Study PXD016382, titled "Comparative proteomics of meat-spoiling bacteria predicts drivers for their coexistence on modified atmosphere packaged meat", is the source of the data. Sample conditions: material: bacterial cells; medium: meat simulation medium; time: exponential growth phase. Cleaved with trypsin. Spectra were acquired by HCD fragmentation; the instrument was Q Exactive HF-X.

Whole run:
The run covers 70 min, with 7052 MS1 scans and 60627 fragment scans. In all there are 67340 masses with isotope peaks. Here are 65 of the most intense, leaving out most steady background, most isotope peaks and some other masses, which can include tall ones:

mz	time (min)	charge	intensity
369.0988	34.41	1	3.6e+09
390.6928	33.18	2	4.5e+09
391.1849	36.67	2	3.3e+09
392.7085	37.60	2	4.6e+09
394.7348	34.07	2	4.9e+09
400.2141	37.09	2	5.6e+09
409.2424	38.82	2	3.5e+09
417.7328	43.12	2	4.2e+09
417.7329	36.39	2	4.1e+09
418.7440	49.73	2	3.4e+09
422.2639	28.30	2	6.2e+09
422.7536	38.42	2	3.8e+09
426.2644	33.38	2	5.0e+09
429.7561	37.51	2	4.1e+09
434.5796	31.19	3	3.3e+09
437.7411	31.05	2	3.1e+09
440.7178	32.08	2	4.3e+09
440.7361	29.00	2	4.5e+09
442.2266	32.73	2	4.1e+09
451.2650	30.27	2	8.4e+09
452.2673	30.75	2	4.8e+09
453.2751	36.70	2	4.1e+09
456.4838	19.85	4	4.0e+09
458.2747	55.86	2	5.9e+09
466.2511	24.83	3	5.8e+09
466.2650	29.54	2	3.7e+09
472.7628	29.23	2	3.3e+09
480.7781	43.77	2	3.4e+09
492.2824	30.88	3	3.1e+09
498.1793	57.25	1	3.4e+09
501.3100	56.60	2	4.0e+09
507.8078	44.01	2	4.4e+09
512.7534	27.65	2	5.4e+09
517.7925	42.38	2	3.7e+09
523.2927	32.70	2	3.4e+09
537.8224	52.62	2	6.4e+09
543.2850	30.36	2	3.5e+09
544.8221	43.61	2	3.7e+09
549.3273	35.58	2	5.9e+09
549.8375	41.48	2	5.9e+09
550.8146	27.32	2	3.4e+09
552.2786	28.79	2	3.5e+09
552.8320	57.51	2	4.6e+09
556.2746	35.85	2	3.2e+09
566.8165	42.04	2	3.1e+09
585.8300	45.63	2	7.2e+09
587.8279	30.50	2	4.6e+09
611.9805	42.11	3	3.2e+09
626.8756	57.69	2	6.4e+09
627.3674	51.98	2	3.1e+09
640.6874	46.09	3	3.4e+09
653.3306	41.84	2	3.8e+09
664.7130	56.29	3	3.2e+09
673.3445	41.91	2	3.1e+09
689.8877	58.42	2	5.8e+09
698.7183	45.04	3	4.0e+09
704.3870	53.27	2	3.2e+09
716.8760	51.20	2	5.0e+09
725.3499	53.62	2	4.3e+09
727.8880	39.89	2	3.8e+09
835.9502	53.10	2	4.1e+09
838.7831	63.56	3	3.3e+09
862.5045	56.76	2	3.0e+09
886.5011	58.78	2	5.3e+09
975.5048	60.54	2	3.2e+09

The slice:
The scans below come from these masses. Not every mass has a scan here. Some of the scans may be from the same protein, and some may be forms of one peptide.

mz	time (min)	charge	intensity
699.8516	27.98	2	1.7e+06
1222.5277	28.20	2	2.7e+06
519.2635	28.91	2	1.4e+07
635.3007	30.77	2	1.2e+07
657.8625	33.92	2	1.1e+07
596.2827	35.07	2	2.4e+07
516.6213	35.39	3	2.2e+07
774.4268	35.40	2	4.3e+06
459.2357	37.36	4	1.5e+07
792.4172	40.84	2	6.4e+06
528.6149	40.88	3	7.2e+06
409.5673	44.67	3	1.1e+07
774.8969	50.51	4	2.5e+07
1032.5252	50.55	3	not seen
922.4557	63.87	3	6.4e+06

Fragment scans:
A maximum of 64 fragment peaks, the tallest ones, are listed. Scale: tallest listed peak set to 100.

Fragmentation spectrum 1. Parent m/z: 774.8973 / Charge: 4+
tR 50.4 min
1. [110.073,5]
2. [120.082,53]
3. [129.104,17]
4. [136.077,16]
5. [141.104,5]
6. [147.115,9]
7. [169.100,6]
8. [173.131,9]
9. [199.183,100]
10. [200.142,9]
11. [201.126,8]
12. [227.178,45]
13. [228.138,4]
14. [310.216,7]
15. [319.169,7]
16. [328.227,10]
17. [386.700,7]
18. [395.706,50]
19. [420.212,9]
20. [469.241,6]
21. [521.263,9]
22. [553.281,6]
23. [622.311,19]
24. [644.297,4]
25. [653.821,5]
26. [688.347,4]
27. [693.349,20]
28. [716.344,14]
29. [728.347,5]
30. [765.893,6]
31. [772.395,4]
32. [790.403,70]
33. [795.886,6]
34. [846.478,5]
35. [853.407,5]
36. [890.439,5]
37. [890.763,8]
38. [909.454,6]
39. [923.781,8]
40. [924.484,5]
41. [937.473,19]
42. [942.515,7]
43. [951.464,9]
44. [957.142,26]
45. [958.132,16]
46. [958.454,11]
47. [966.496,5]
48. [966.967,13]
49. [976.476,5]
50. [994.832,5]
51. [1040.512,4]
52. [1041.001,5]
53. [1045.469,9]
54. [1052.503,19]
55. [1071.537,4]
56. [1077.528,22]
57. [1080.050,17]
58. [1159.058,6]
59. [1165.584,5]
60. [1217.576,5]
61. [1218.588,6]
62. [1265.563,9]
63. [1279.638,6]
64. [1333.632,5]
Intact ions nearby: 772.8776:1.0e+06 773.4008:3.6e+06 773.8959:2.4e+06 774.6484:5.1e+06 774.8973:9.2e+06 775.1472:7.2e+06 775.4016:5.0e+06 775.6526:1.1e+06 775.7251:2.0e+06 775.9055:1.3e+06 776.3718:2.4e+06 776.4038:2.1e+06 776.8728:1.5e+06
Peak annotations: 110.073 Imm-H | 120.082 Imm-F | 129.104 y1-H2O | 136.077 Imm-Y | 141.104 int PA-CO | 147.115 y1 | 169.100 int PA | 173.131 int TV-CO | 199.183 a2 | 200.142 int NI-CO | 201.126 int TV | 227.178 b2 | 228.138 int NI | 310.216 b3-H2O | 328.227 b3 | 386.700 y8-H2O++ | 395.706 y8++ | 420.212 y4 | 469.241 y9++ | 521.263 y5 | 622.311 y6 | 693.349 y7 | 772.395 y8-H2O | 790.403 y8 | 937.473 y9 | 942.515 b8 | 957.142 y25+++ | 994.832 y26+++ | 1052.503 y10 | 1071.537 b18-NH3++ | 1077.528 y19++ | 1080.050 b18++ | 1159.058 y20++ | 1165.584 y11 | 1218.588 y21-H2O++ | 1279.638 y12
First choice: LLTVTNHYPYELDKENIDFPATTTGDK at M+1, 99%
From: LTA synthase family protein (KII88_01735, A0AB35FXG1)

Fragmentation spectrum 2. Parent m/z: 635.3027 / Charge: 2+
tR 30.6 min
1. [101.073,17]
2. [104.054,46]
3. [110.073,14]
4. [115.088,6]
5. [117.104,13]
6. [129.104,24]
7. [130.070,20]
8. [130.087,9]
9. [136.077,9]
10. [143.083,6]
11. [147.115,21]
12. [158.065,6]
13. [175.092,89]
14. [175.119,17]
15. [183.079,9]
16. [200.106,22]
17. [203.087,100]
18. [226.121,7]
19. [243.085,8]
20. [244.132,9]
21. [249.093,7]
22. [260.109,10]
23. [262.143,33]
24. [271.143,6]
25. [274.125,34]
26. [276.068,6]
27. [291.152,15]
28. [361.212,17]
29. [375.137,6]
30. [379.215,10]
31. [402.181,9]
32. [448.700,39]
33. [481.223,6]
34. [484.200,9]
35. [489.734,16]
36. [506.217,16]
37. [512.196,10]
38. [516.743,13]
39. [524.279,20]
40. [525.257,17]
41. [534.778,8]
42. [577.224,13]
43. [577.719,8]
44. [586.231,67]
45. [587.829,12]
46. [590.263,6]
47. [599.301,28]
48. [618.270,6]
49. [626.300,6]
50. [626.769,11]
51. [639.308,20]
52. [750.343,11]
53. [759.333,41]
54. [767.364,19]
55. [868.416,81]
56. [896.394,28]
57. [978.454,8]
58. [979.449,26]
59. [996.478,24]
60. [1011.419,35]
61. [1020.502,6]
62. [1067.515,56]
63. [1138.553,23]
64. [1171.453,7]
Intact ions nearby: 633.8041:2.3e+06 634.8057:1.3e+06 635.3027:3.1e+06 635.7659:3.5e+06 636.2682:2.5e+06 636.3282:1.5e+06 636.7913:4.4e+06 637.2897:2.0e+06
Peak annotations: 101.073 Imm-Q | 104.054 Imm-M | 115.088 int AA-CO | 129.104 y1-H2O | 130.087 y1-NH3 | 136.077 Imm-Y | 143.083 int AA | 147.115 y1 | 175.092 a2 | 200.106 int AQ | 203.087 b2 | 244.132 y2-H2O | 262.143 y2 | 271.143 int AAQ | 274.125 b3 | 361.212 y3 | 402.181 b4 | 489.734 y8-H2O++ | 524.279 y4 | 525.257 y9-H2O++ | 626.300 parent-H2O++ | 639.308 y5 | 750.343 y6-NH3 | 767.364 y6 | 868.416 y7 | 979.449 y8-NH3 | 996.478 y8 | 1067.515 y9 | 1138.553 y10
First choice: MAAQTQDYVDK, 99%
From: LTA synthase family protein (KII88_01735, A0AB35FXG1)

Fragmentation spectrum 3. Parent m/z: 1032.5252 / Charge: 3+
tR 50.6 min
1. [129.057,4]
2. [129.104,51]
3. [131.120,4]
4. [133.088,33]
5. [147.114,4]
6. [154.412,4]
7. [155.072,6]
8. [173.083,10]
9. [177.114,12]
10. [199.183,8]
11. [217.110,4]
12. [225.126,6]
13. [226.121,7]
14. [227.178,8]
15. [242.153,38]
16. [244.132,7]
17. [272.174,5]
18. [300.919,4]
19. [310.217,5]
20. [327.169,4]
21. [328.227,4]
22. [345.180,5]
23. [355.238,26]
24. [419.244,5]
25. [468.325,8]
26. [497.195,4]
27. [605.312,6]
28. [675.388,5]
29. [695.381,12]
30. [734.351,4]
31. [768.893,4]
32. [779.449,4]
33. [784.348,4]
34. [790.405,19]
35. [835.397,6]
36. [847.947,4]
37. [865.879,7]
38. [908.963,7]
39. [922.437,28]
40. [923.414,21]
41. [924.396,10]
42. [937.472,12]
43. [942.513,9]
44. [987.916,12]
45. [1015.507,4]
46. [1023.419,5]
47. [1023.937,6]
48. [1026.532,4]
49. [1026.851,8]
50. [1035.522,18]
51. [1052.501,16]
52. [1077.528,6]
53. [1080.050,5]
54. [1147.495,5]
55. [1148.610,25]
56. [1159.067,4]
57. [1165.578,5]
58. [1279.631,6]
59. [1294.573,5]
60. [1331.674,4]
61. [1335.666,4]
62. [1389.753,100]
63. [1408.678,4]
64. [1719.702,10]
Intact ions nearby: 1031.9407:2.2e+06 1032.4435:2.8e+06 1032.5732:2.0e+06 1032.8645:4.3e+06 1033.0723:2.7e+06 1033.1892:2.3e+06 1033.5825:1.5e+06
Peak annotations: 129.104 y1-H2O | 147.114 y1 | 199.183 a2 | 227.178 b2 | 244.132 y2-H2O | 310.217 b3-H2O | 328.227 b3 | 768.893 y14++ | 779.449 b7 | 790.405 y8 | 908.963 b15++ | 937.472 y9 | 942.513 b8 | 1026.532 parent-H2O+++ | 1026.851 parent-NH3+++ | 1052.501 y10 | 1077.528 y19++ | 1080.050 b18++ | 1159.067 y20++ | 1165.578 y11 | 1279.631 y12 | 1331.674 b11 | 1408.678 y13
First choice: LLTVTNHYPYELDKENIDFPATTTGDK, 99%
From: LTA synthase family protein (KII88_01735, A0AB35FXG1)

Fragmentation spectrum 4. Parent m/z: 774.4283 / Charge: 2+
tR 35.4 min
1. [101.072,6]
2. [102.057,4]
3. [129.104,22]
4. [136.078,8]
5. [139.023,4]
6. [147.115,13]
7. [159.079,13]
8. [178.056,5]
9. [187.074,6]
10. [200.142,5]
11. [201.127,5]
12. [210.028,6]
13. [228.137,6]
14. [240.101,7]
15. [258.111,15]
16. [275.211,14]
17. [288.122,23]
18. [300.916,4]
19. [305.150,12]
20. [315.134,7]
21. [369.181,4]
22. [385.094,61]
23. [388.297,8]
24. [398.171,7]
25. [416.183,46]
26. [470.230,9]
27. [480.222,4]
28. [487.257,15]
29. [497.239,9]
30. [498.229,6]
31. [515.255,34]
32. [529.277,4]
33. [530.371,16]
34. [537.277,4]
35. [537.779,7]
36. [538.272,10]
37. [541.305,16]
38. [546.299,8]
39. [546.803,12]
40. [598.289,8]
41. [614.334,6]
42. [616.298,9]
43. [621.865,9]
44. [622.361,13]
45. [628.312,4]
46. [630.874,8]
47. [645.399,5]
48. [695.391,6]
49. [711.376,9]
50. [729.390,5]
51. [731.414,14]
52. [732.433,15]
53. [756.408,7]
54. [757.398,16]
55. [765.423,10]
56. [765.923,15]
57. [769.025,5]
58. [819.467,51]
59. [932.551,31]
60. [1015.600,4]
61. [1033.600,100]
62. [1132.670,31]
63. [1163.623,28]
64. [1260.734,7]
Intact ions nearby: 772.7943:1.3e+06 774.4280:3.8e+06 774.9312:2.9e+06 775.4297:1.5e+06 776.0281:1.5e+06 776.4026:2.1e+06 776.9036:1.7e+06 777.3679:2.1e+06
Peak annotations: 101.072 Imm-Q | 102.057 Imm-E | 129.104 y1-H2O | 147.115 y1 | 159.079 b2 | 187.074 int GE | 200.142 int QV-CO | 201.127 int VT | 228.137 int QV | 240.101 int EQ-H2O | 258.111 int EQ | 275.211 y2 | 288.122 b3 | 315.134 int GEQ | 388.297 y3 | 398.171 b4-H2O | 416.183 b4 | 487.257 a5 | 497.239 b5-H2O | 498.229 b5-NH3 | 515.255 b5 | 530.371 y5 | 598.289 b6-H2O | 616.298 b6 | 621.865 y12-H2O++ | 622.361 y12-NH3++ | 630.874 y12++ | 645.399 y6 | 695.391 y13++ | 711.376 b7-H2O | 729.390 b7 | 732.433 y7 | 765.423 parent-H2O++ | 765.923 parent-H2O++ isotope | 819.467 y8 | 932.551 y9 | 1033.600 y10 | 1132.670 y11 | 1260.734 y12
First choice: TGEQVTLSSDAALKK, 99%
From: LTA synthase family protein (KII88_01735, A0AB35FXG1)

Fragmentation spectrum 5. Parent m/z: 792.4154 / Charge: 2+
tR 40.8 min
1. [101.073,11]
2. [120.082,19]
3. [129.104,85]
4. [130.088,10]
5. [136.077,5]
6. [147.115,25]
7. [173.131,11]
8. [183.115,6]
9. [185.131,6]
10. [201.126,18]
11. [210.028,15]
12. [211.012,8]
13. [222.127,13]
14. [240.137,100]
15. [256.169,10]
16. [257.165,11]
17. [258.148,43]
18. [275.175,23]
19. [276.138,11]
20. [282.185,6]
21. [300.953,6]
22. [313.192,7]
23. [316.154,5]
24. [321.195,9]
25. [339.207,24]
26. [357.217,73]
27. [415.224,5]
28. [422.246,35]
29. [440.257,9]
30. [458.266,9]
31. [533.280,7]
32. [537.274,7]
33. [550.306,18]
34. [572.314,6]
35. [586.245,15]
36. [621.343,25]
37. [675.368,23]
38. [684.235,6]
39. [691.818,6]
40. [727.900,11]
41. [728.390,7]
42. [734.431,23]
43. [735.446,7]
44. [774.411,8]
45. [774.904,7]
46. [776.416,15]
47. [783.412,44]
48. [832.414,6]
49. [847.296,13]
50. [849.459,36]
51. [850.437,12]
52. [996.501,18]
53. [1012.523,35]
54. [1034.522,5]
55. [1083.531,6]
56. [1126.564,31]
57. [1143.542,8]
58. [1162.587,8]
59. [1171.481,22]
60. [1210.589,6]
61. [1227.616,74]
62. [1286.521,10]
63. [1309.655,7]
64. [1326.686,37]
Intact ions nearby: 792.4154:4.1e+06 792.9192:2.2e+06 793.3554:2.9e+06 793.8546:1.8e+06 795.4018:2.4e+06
Peak annotations: 101.073 Imm-Q | 120.082 Imm-F | 129.104 y1-H2O | 130.088 y1-NH3 | 136.077 Imm-Y | 147.115 y1 | 173.131 int VT-CO | 183.115 int VT-H2O | 185.131 int LA | 201.126 int VT | 240.137 b2-H2O | 257.165 y2-H2O | 258.148 b2 | 275.175 y2 | 276.138 int QF | 313.192 int LAQ | 339.207 b3-H2O | 357.217 b3 | 422.246 y3 | 440.257 b4-H2O | 458.266 b4 | 533.280 y4-NH3 | 550.306 y4 | 572.314 b5 | 621.343 y5 | 727.900 y12++ | 734.431 y6 | 783.412 parent-H2O++ | 849.459 y7 | 1012.523 y8 | 1034.522 b9 | 1126.564 y9 | 1162.587 b10 | 1210.589 y10-NH3 | 1227.616 y10 | 1309.655 b11 | 1326.686 y11
First choice: EKVTNYDLAQFQK, 99%
From: LTA synthase family protein (KII88_01735, A0AB35FXG1)

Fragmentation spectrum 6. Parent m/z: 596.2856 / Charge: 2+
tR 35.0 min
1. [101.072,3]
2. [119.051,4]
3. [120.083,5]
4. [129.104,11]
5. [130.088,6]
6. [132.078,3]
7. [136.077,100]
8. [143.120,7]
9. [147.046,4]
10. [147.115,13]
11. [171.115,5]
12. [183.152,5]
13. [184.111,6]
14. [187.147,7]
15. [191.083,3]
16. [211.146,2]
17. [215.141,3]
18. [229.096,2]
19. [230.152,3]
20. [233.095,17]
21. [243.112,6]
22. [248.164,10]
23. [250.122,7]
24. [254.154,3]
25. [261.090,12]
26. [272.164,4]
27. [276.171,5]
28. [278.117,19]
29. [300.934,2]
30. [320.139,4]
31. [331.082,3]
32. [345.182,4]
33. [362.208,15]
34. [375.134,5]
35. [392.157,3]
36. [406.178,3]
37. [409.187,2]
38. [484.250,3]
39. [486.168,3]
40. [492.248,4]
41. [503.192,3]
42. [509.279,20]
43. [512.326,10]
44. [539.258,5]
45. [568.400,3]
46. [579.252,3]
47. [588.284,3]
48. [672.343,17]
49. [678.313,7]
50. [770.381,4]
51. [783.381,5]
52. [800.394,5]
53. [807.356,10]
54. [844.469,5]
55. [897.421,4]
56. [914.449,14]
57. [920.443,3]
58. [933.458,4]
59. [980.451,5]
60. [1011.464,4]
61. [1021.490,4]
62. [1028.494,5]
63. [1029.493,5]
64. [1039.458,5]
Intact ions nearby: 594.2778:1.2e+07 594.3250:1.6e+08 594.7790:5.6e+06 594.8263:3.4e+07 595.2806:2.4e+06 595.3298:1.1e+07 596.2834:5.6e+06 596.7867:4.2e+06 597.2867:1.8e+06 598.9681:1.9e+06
Peak annotations: 101.072 Imm-Q | 120.083 Imm-F | 129.104 y1-H2O | 130.088 y1-NH3 | 136.077 Imm-Y | 147.115 y1 | 229.096 int NN | 230.152 y2-H2O | 243.112 int NQ | 248.164 y2 | 250.122 a2 | 261.090 b2-NH3 | 278.117 b2 | 345.182 y3-NH3 | 362.208 y3 | 375.134 b3-NH3 | 406.178 int NQY | 492.248 y4-NH3 | 503.192 b4-NH3 | 509.279 y4 | 672.343 y5 | 783.381 y6-NH3 | 897.421 y7-NH3 | 914.449 y7 | 1011.464 y8-NH3 | 1028.494 y8 | 1029.493 y8 isotope
First choice: YNNQYFNTK, 99%
From: LTA synthase family protein (KII88_01735, A0AB35FXG1)

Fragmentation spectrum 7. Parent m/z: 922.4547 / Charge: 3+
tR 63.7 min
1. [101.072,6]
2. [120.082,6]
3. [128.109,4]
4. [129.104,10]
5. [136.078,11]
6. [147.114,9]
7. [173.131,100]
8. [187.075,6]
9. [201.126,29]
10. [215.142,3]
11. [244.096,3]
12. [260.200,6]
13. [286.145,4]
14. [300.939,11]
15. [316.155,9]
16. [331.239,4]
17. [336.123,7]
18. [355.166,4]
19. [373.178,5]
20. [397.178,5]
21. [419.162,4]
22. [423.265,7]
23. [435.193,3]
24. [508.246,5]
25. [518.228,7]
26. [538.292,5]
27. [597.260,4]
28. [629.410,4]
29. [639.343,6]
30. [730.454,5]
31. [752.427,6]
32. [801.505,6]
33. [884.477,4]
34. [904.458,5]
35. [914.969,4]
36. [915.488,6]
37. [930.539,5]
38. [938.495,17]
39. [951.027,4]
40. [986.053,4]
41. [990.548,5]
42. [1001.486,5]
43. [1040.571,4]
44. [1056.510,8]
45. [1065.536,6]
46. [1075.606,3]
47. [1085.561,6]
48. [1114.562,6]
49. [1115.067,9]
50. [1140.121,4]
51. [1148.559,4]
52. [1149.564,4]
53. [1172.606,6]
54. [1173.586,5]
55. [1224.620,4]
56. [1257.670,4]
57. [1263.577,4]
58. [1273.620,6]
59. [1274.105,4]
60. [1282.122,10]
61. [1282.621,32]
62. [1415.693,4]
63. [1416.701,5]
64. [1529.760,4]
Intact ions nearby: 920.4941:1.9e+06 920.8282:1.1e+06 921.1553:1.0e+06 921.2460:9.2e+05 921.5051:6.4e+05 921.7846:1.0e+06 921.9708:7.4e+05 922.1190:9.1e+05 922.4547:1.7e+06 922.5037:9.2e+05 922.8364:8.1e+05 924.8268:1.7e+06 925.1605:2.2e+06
Peak annotations: 101.072 Imm-Q | 120.082 Imm-F | 129.104 y1-H2O | 136.078 Imm-Y | 147.114 y1 | 173.131 a2 | 187.075 int GE | 201.126 b2 | 215.142 int LT | 244.096 int DQ | 260.200 y2 | 316.155 b3 | 336.123 int DGY | 355.166 b4-H2O | 373.178 b4 | 423.265 y3 | 435.193 int VDGY | 518.228 b5-H2O | 538.292 y4 | 639.343 y5 | 752.427 y6 | 938.495 y8 | 1056.510 y18-NH3++ | 1085.561 y9 | 1114.562 y19++ | 1115.067 y19++ isotope | 1172.606 y10 | 1224.620 y21++ | 1273.620 y22-NH3++ | 1282.122 y22++ | 1282.621 y22++ isotope | 1415.693 y12 | 1416.701 y12 isotope
First choice: TVDGYVQTAHYLDQSFGELTDYLK at M+2, 85%; or TVDGYVQTAHYLDQ[Deamidated]SFGELTDYLK at M+1, 10%
From: LTA synthase family protein (KII88_01735, A0AB35FXG1)

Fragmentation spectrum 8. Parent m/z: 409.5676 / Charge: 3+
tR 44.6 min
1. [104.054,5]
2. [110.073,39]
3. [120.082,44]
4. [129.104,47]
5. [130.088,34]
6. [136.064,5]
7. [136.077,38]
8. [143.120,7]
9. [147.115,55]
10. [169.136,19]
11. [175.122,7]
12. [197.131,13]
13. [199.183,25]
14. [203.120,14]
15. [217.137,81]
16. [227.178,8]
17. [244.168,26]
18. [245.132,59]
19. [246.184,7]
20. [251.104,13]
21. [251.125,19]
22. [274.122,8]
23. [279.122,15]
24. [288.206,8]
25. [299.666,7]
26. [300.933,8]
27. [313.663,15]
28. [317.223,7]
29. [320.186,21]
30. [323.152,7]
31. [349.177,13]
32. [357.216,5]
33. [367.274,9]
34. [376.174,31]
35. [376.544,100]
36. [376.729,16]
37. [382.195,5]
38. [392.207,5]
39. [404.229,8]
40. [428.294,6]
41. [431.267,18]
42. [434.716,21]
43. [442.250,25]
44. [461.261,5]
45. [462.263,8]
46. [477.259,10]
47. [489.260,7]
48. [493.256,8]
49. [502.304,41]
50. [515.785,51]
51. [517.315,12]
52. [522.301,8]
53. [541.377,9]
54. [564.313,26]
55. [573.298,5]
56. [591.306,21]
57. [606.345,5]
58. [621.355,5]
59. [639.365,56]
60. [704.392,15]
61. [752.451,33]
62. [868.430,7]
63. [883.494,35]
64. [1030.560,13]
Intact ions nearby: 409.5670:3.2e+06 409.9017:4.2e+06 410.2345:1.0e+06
Peak annotations: 104.054 Imm-M | 110.073 Imm-H | 120.082 Imm-F | 129.104 y1-H2O | 130.088 y1-NH3 | 147.115 y1 | 169.136 a2 | 197.131 b2 | 217.137 int PF-CO | 245.132 int PF | 317.223 y3 | 320.186 y6++ | 323.152 int HAN | 376.174 int PFM | 376.544 y10+++ | 376.729 y7++ | 382.195 int MIH | 392.207 int FMI | 431.267 y4 | 442.250 y8++ | 489.260 int PFMI | 502.304 y5 | 515.785 y9++ | 564.313 y10++ | 639.365 y6 | 752.451 y7 | 883.494 y8 | 1030.560 y9
First choice: VPFMIHANGLK, 99%
From: LTA synthase family protein (KII88_01735, A0AB35FXG1)

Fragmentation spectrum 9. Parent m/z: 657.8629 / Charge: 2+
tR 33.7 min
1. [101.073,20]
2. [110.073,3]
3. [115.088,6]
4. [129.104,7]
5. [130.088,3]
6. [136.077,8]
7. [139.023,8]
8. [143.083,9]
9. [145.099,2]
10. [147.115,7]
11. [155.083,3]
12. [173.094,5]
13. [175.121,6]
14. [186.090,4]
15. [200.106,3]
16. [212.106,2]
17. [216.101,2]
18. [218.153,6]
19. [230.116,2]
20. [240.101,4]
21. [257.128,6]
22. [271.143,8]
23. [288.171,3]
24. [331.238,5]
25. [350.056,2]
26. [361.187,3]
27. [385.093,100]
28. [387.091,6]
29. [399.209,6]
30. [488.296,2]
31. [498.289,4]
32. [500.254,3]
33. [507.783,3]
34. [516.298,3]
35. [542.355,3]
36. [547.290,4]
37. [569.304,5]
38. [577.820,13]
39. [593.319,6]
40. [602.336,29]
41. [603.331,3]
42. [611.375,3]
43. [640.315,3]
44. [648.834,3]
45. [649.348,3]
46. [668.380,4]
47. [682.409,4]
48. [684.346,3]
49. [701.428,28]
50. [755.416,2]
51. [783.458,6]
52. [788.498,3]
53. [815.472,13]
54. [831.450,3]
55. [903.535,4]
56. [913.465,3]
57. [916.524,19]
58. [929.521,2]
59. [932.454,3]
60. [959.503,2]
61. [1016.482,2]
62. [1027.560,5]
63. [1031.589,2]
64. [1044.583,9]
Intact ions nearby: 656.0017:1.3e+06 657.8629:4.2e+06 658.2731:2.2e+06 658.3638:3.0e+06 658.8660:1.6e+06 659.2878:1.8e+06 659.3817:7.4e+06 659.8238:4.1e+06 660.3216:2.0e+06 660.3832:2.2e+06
Peak annotations: 101.073 Imm-Q | 115.088 a2 | 129.104 y1-H2O | 130.088 y1-NH3 | 143.083 b2 | 147.115 y1 | 218.153 y2 | 271.143 b3 | 331.238 y3 | 500.254 b5 | 577.820 y11-H2O++ | 649.348 parent-NH3++ | 701.428 y7 | 815.472 y8 | 916.524 y9 | 1027.560 y10-NH3 | 1044.583 y10
First choice: AAQQTNPSSVLAK, 99%
From: LTA synthase family protein (KII88_01735, A0AB35FXG1)

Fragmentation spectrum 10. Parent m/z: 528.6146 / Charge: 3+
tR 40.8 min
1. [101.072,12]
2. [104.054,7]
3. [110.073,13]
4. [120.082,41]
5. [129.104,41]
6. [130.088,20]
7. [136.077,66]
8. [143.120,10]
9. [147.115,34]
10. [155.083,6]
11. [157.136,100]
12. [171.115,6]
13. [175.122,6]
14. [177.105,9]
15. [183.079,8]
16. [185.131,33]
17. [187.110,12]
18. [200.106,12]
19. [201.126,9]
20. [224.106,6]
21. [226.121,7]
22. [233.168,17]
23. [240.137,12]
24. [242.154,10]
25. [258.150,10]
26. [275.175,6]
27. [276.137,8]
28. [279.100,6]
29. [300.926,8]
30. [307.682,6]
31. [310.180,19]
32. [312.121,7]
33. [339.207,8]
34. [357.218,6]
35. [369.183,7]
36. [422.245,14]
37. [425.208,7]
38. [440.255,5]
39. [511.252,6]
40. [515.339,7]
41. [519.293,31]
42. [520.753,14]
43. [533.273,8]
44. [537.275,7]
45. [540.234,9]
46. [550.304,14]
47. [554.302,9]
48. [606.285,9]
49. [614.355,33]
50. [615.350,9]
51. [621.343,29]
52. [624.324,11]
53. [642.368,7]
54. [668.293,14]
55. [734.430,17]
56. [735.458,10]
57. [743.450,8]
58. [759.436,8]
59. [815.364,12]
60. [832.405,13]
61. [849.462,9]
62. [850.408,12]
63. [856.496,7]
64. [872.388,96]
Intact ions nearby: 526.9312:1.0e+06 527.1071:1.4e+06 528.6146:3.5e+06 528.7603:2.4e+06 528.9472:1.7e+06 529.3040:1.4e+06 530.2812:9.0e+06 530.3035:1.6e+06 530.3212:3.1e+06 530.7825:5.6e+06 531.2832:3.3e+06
The same neutral mass as scan 5, at another charge and at about the same time. Shared peaks include that scan's b3, y1, y2, y3, y4, y5, y6 and y7.
Peak annotations: 101.072 Imm-Q | 120.082 Imm-F | 129.104 y1-H2O | 130.088 y1-NH3 | 136.077 Imm-Y | 147.115 y1 | 240.137 b2-H2O | 258.150 b2 | 275.175 y2 | 339.207 b3-H2O | 357.218 b3 | 422.245 y3 | 440.255 b4-H2O | 550.304 y4 | 554.302 b5-H2O | 621.343 y5 | 734.430 y6 | 849.462 y7 | 850.408 b7
First choice: EKVTNYDLAQFQK, 99%
From: LTA synthase family protein (KII88_01735, A0AB35FXG1)
Probably mixed in: ALGFQDDYK, 2+, precursor 528.76. Ions: 185.131 b2 | 242.154 b3 | 310.180 y2 | 425.208 y3 | 540.234 y4 | 668.293 y5 | 815.364 y6 | 872.388 y7

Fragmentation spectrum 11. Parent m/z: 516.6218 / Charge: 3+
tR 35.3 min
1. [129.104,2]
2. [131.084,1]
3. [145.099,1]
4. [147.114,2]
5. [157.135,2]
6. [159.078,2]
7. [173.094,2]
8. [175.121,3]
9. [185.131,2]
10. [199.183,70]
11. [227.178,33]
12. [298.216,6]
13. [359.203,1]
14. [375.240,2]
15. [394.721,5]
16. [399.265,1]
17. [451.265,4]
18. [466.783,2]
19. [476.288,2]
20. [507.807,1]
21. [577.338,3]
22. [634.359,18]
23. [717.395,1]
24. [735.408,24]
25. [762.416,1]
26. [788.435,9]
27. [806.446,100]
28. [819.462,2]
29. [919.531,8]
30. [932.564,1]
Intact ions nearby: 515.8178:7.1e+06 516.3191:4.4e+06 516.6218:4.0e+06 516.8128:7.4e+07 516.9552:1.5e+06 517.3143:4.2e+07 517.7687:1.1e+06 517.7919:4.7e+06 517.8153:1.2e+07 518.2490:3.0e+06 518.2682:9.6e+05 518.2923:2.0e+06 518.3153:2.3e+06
The same neutral mass as scan 4, at another charge and at about the same time. Recurring here: that scan's b2, y1 and y8.
Peak annotations: 131.084 a2 | 147.114 y1 | 159.078 b2 | 466.783 y9++ | 819.462 y8
First choice: TGEQVTLSSDAALKK, 90%
From: LTA synthase family protein (KII88_01735, A0AB35FXG1)

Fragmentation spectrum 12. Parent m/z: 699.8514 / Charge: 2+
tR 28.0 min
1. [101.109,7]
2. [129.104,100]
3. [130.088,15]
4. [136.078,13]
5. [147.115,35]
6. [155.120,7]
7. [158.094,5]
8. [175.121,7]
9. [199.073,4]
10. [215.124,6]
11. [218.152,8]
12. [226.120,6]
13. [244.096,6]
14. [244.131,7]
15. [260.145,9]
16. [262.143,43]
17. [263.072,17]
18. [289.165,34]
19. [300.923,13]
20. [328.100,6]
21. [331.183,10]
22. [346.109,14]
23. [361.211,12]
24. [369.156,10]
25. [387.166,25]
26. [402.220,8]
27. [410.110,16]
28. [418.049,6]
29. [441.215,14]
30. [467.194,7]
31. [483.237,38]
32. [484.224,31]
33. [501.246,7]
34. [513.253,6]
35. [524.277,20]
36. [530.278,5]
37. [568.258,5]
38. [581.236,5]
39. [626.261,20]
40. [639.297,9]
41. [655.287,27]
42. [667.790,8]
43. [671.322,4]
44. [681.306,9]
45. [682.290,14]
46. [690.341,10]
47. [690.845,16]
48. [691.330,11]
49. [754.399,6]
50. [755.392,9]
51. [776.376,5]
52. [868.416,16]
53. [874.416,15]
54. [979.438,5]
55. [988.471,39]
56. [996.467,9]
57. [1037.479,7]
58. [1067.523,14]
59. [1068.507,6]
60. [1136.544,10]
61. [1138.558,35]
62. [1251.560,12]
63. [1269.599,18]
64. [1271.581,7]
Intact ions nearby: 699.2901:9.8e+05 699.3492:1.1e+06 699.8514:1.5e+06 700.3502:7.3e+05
Peak annotations: 101.109 a1 | 129.104 y1-H2O | 130.088 y1-NH3 | 136.078 Imm-Y | 147.115 y1 | 244.131 y2-H2O | 260.145 b2 | 262.143 y2 | 331.183 b3 | 361.211 y3 | 402.220 b4 | 513.253 b5-NH3 | 524.277 y4 | 530.278 b5 | 639.297 y5 | 690.341 parent-H2O++ | 690.845 parent-NH3++ | 868.416 y7 | 874.416 b8 | 979.438 y8-NH3 | 996.467 y8 | 1037.479 b9 | 1067.523 y9 | 1136.544 b10 | 1138.558 y10 | 1251.560 b11 | 1269.599 y11
First choice: KMAAQTQDYVDK at M+1, 99%
From: LTA synthase family protein (KII88_01735, A0AB35FXG1)

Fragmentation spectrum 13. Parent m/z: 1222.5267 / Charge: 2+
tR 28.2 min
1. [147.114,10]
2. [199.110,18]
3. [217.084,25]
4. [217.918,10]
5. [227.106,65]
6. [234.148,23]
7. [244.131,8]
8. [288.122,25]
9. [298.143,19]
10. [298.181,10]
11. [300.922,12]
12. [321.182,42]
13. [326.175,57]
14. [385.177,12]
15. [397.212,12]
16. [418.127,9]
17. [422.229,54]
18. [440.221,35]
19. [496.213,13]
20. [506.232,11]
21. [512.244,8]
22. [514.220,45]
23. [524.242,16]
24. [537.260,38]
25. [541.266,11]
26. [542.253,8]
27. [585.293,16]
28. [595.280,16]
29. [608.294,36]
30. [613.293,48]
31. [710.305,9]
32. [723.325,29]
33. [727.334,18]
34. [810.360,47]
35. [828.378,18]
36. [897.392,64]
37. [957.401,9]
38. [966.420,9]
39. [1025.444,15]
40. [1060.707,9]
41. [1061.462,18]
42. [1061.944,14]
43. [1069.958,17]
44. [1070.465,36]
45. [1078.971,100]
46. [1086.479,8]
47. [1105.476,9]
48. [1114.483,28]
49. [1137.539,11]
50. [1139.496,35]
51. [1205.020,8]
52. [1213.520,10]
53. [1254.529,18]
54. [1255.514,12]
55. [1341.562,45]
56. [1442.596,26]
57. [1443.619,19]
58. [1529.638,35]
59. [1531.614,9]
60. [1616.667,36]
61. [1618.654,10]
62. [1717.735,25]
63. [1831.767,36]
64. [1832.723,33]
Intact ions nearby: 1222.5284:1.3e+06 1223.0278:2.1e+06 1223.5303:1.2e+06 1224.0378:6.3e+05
Peak annotations: 147.114 y1 | 199.110 int PE-CO | 217.084 b2 | 227.106 int PE | 234.148 y2 | 288.122 b3 | 298.143 int APE | 321.182 y3 | 326.175 int PEV | 385.177 b4 | 397.212 int APEV | 422.229 y4 | 440.221 int PEVN | 496.213 b5-H2O | 514.220 b5 | 537.260 y5 | 541.266 int PEVNT | 585.293 a6 | 595.280 b6-H2O | 608.294 y6 | 613.293 b6 | 710.305 b7-NH3 | 723.325 y7 | 727.334 b7 | 810.360 y8 | 828.378 b8 | 897.392 y9 | 957.401 y19-NH3++ | 1025.444 y10 | 1069.958 y21-H2O++ | 1070.465 y21-NH3++ | 1078.971 y21++ | 1086.479 b11-NH3 | 1105.476 y22-H2O++ | 1114.483 y22++ | 1139.496 y11 | 1213.520 parent-H2O++ | 1254.529 y12 | 1341.562 y13 | 1442.596 y14 | 1529.638 y15 | 1616.667 y16 | 1717.735 y17 | 1831.767 y18
First choice: TDAPEVNTSSTSDNQSSDADTSSK, 99%
From: LTA synthase family protein (KII88_01735, A0AB35FXG1)

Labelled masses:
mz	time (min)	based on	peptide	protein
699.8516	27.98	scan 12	KMAAQTQDYVDK at M+1	LTA synthase family protein (A0AB35FXG1)
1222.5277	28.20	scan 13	TDAPEVNTSSTSDNQSSDADTSSK	LTA synthase family protein (A0AB35FXG1)
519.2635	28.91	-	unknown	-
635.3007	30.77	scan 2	MAAQTQDYVDK	LTA synthase family protein (A0AB35FXG1)
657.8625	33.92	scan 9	AAQQTNPSSVLAK	LTA synthase family protein (A0AB35FXG1)
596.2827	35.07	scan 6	YNNQYFNTK	LTA synthase family protein (A0AB35FXG1)
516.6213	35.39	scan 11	TGEQVTLSSDAALKK	LTA synthase family protein (A0AB35FXG1)
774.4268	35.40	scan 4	TGEQVTLSSDAALKK	LTA synthase family protein (A0AB35FXG1)
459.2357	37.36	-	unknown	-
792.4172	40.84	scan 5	EKVTNYDLAQFQK	LTA synthase family protein (A0AB35FXG1)
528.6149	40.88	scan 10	EKVTNYDLAQFQK	LTA synthase family protein (A0AB35FXG1)
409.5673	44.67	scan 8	VPFMIHANGLK	LTA synthase family protein (A0AB35FXG1)
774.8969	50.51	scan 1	LLTVTNHYPYELDKENIDFPATTTGDK at M+1	LTA synthase family protein (A0AB35FXG1)
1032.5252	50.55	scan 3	LLTVTNHYPYELDKENIDFPATTTGDK	LTA synthase family protein (A0AB35FXG1)
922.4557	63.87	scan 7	TVDGYVQTAHYLDQSFGELTDYLK at M+2	LTA synthase family protein (A0AB35FXG1)

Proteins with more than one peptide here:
- Scans 1, 2, 3, 4, 5, 6, 7, 8, 9, 10, 11, 12 and 13: 10 peptides of LTA synthase family protein (KII88_01735, A0AB35FXG1). These scans cover residues 430-480, 514-537, 596-630, 674-686 and 698-721 of its 721 residues.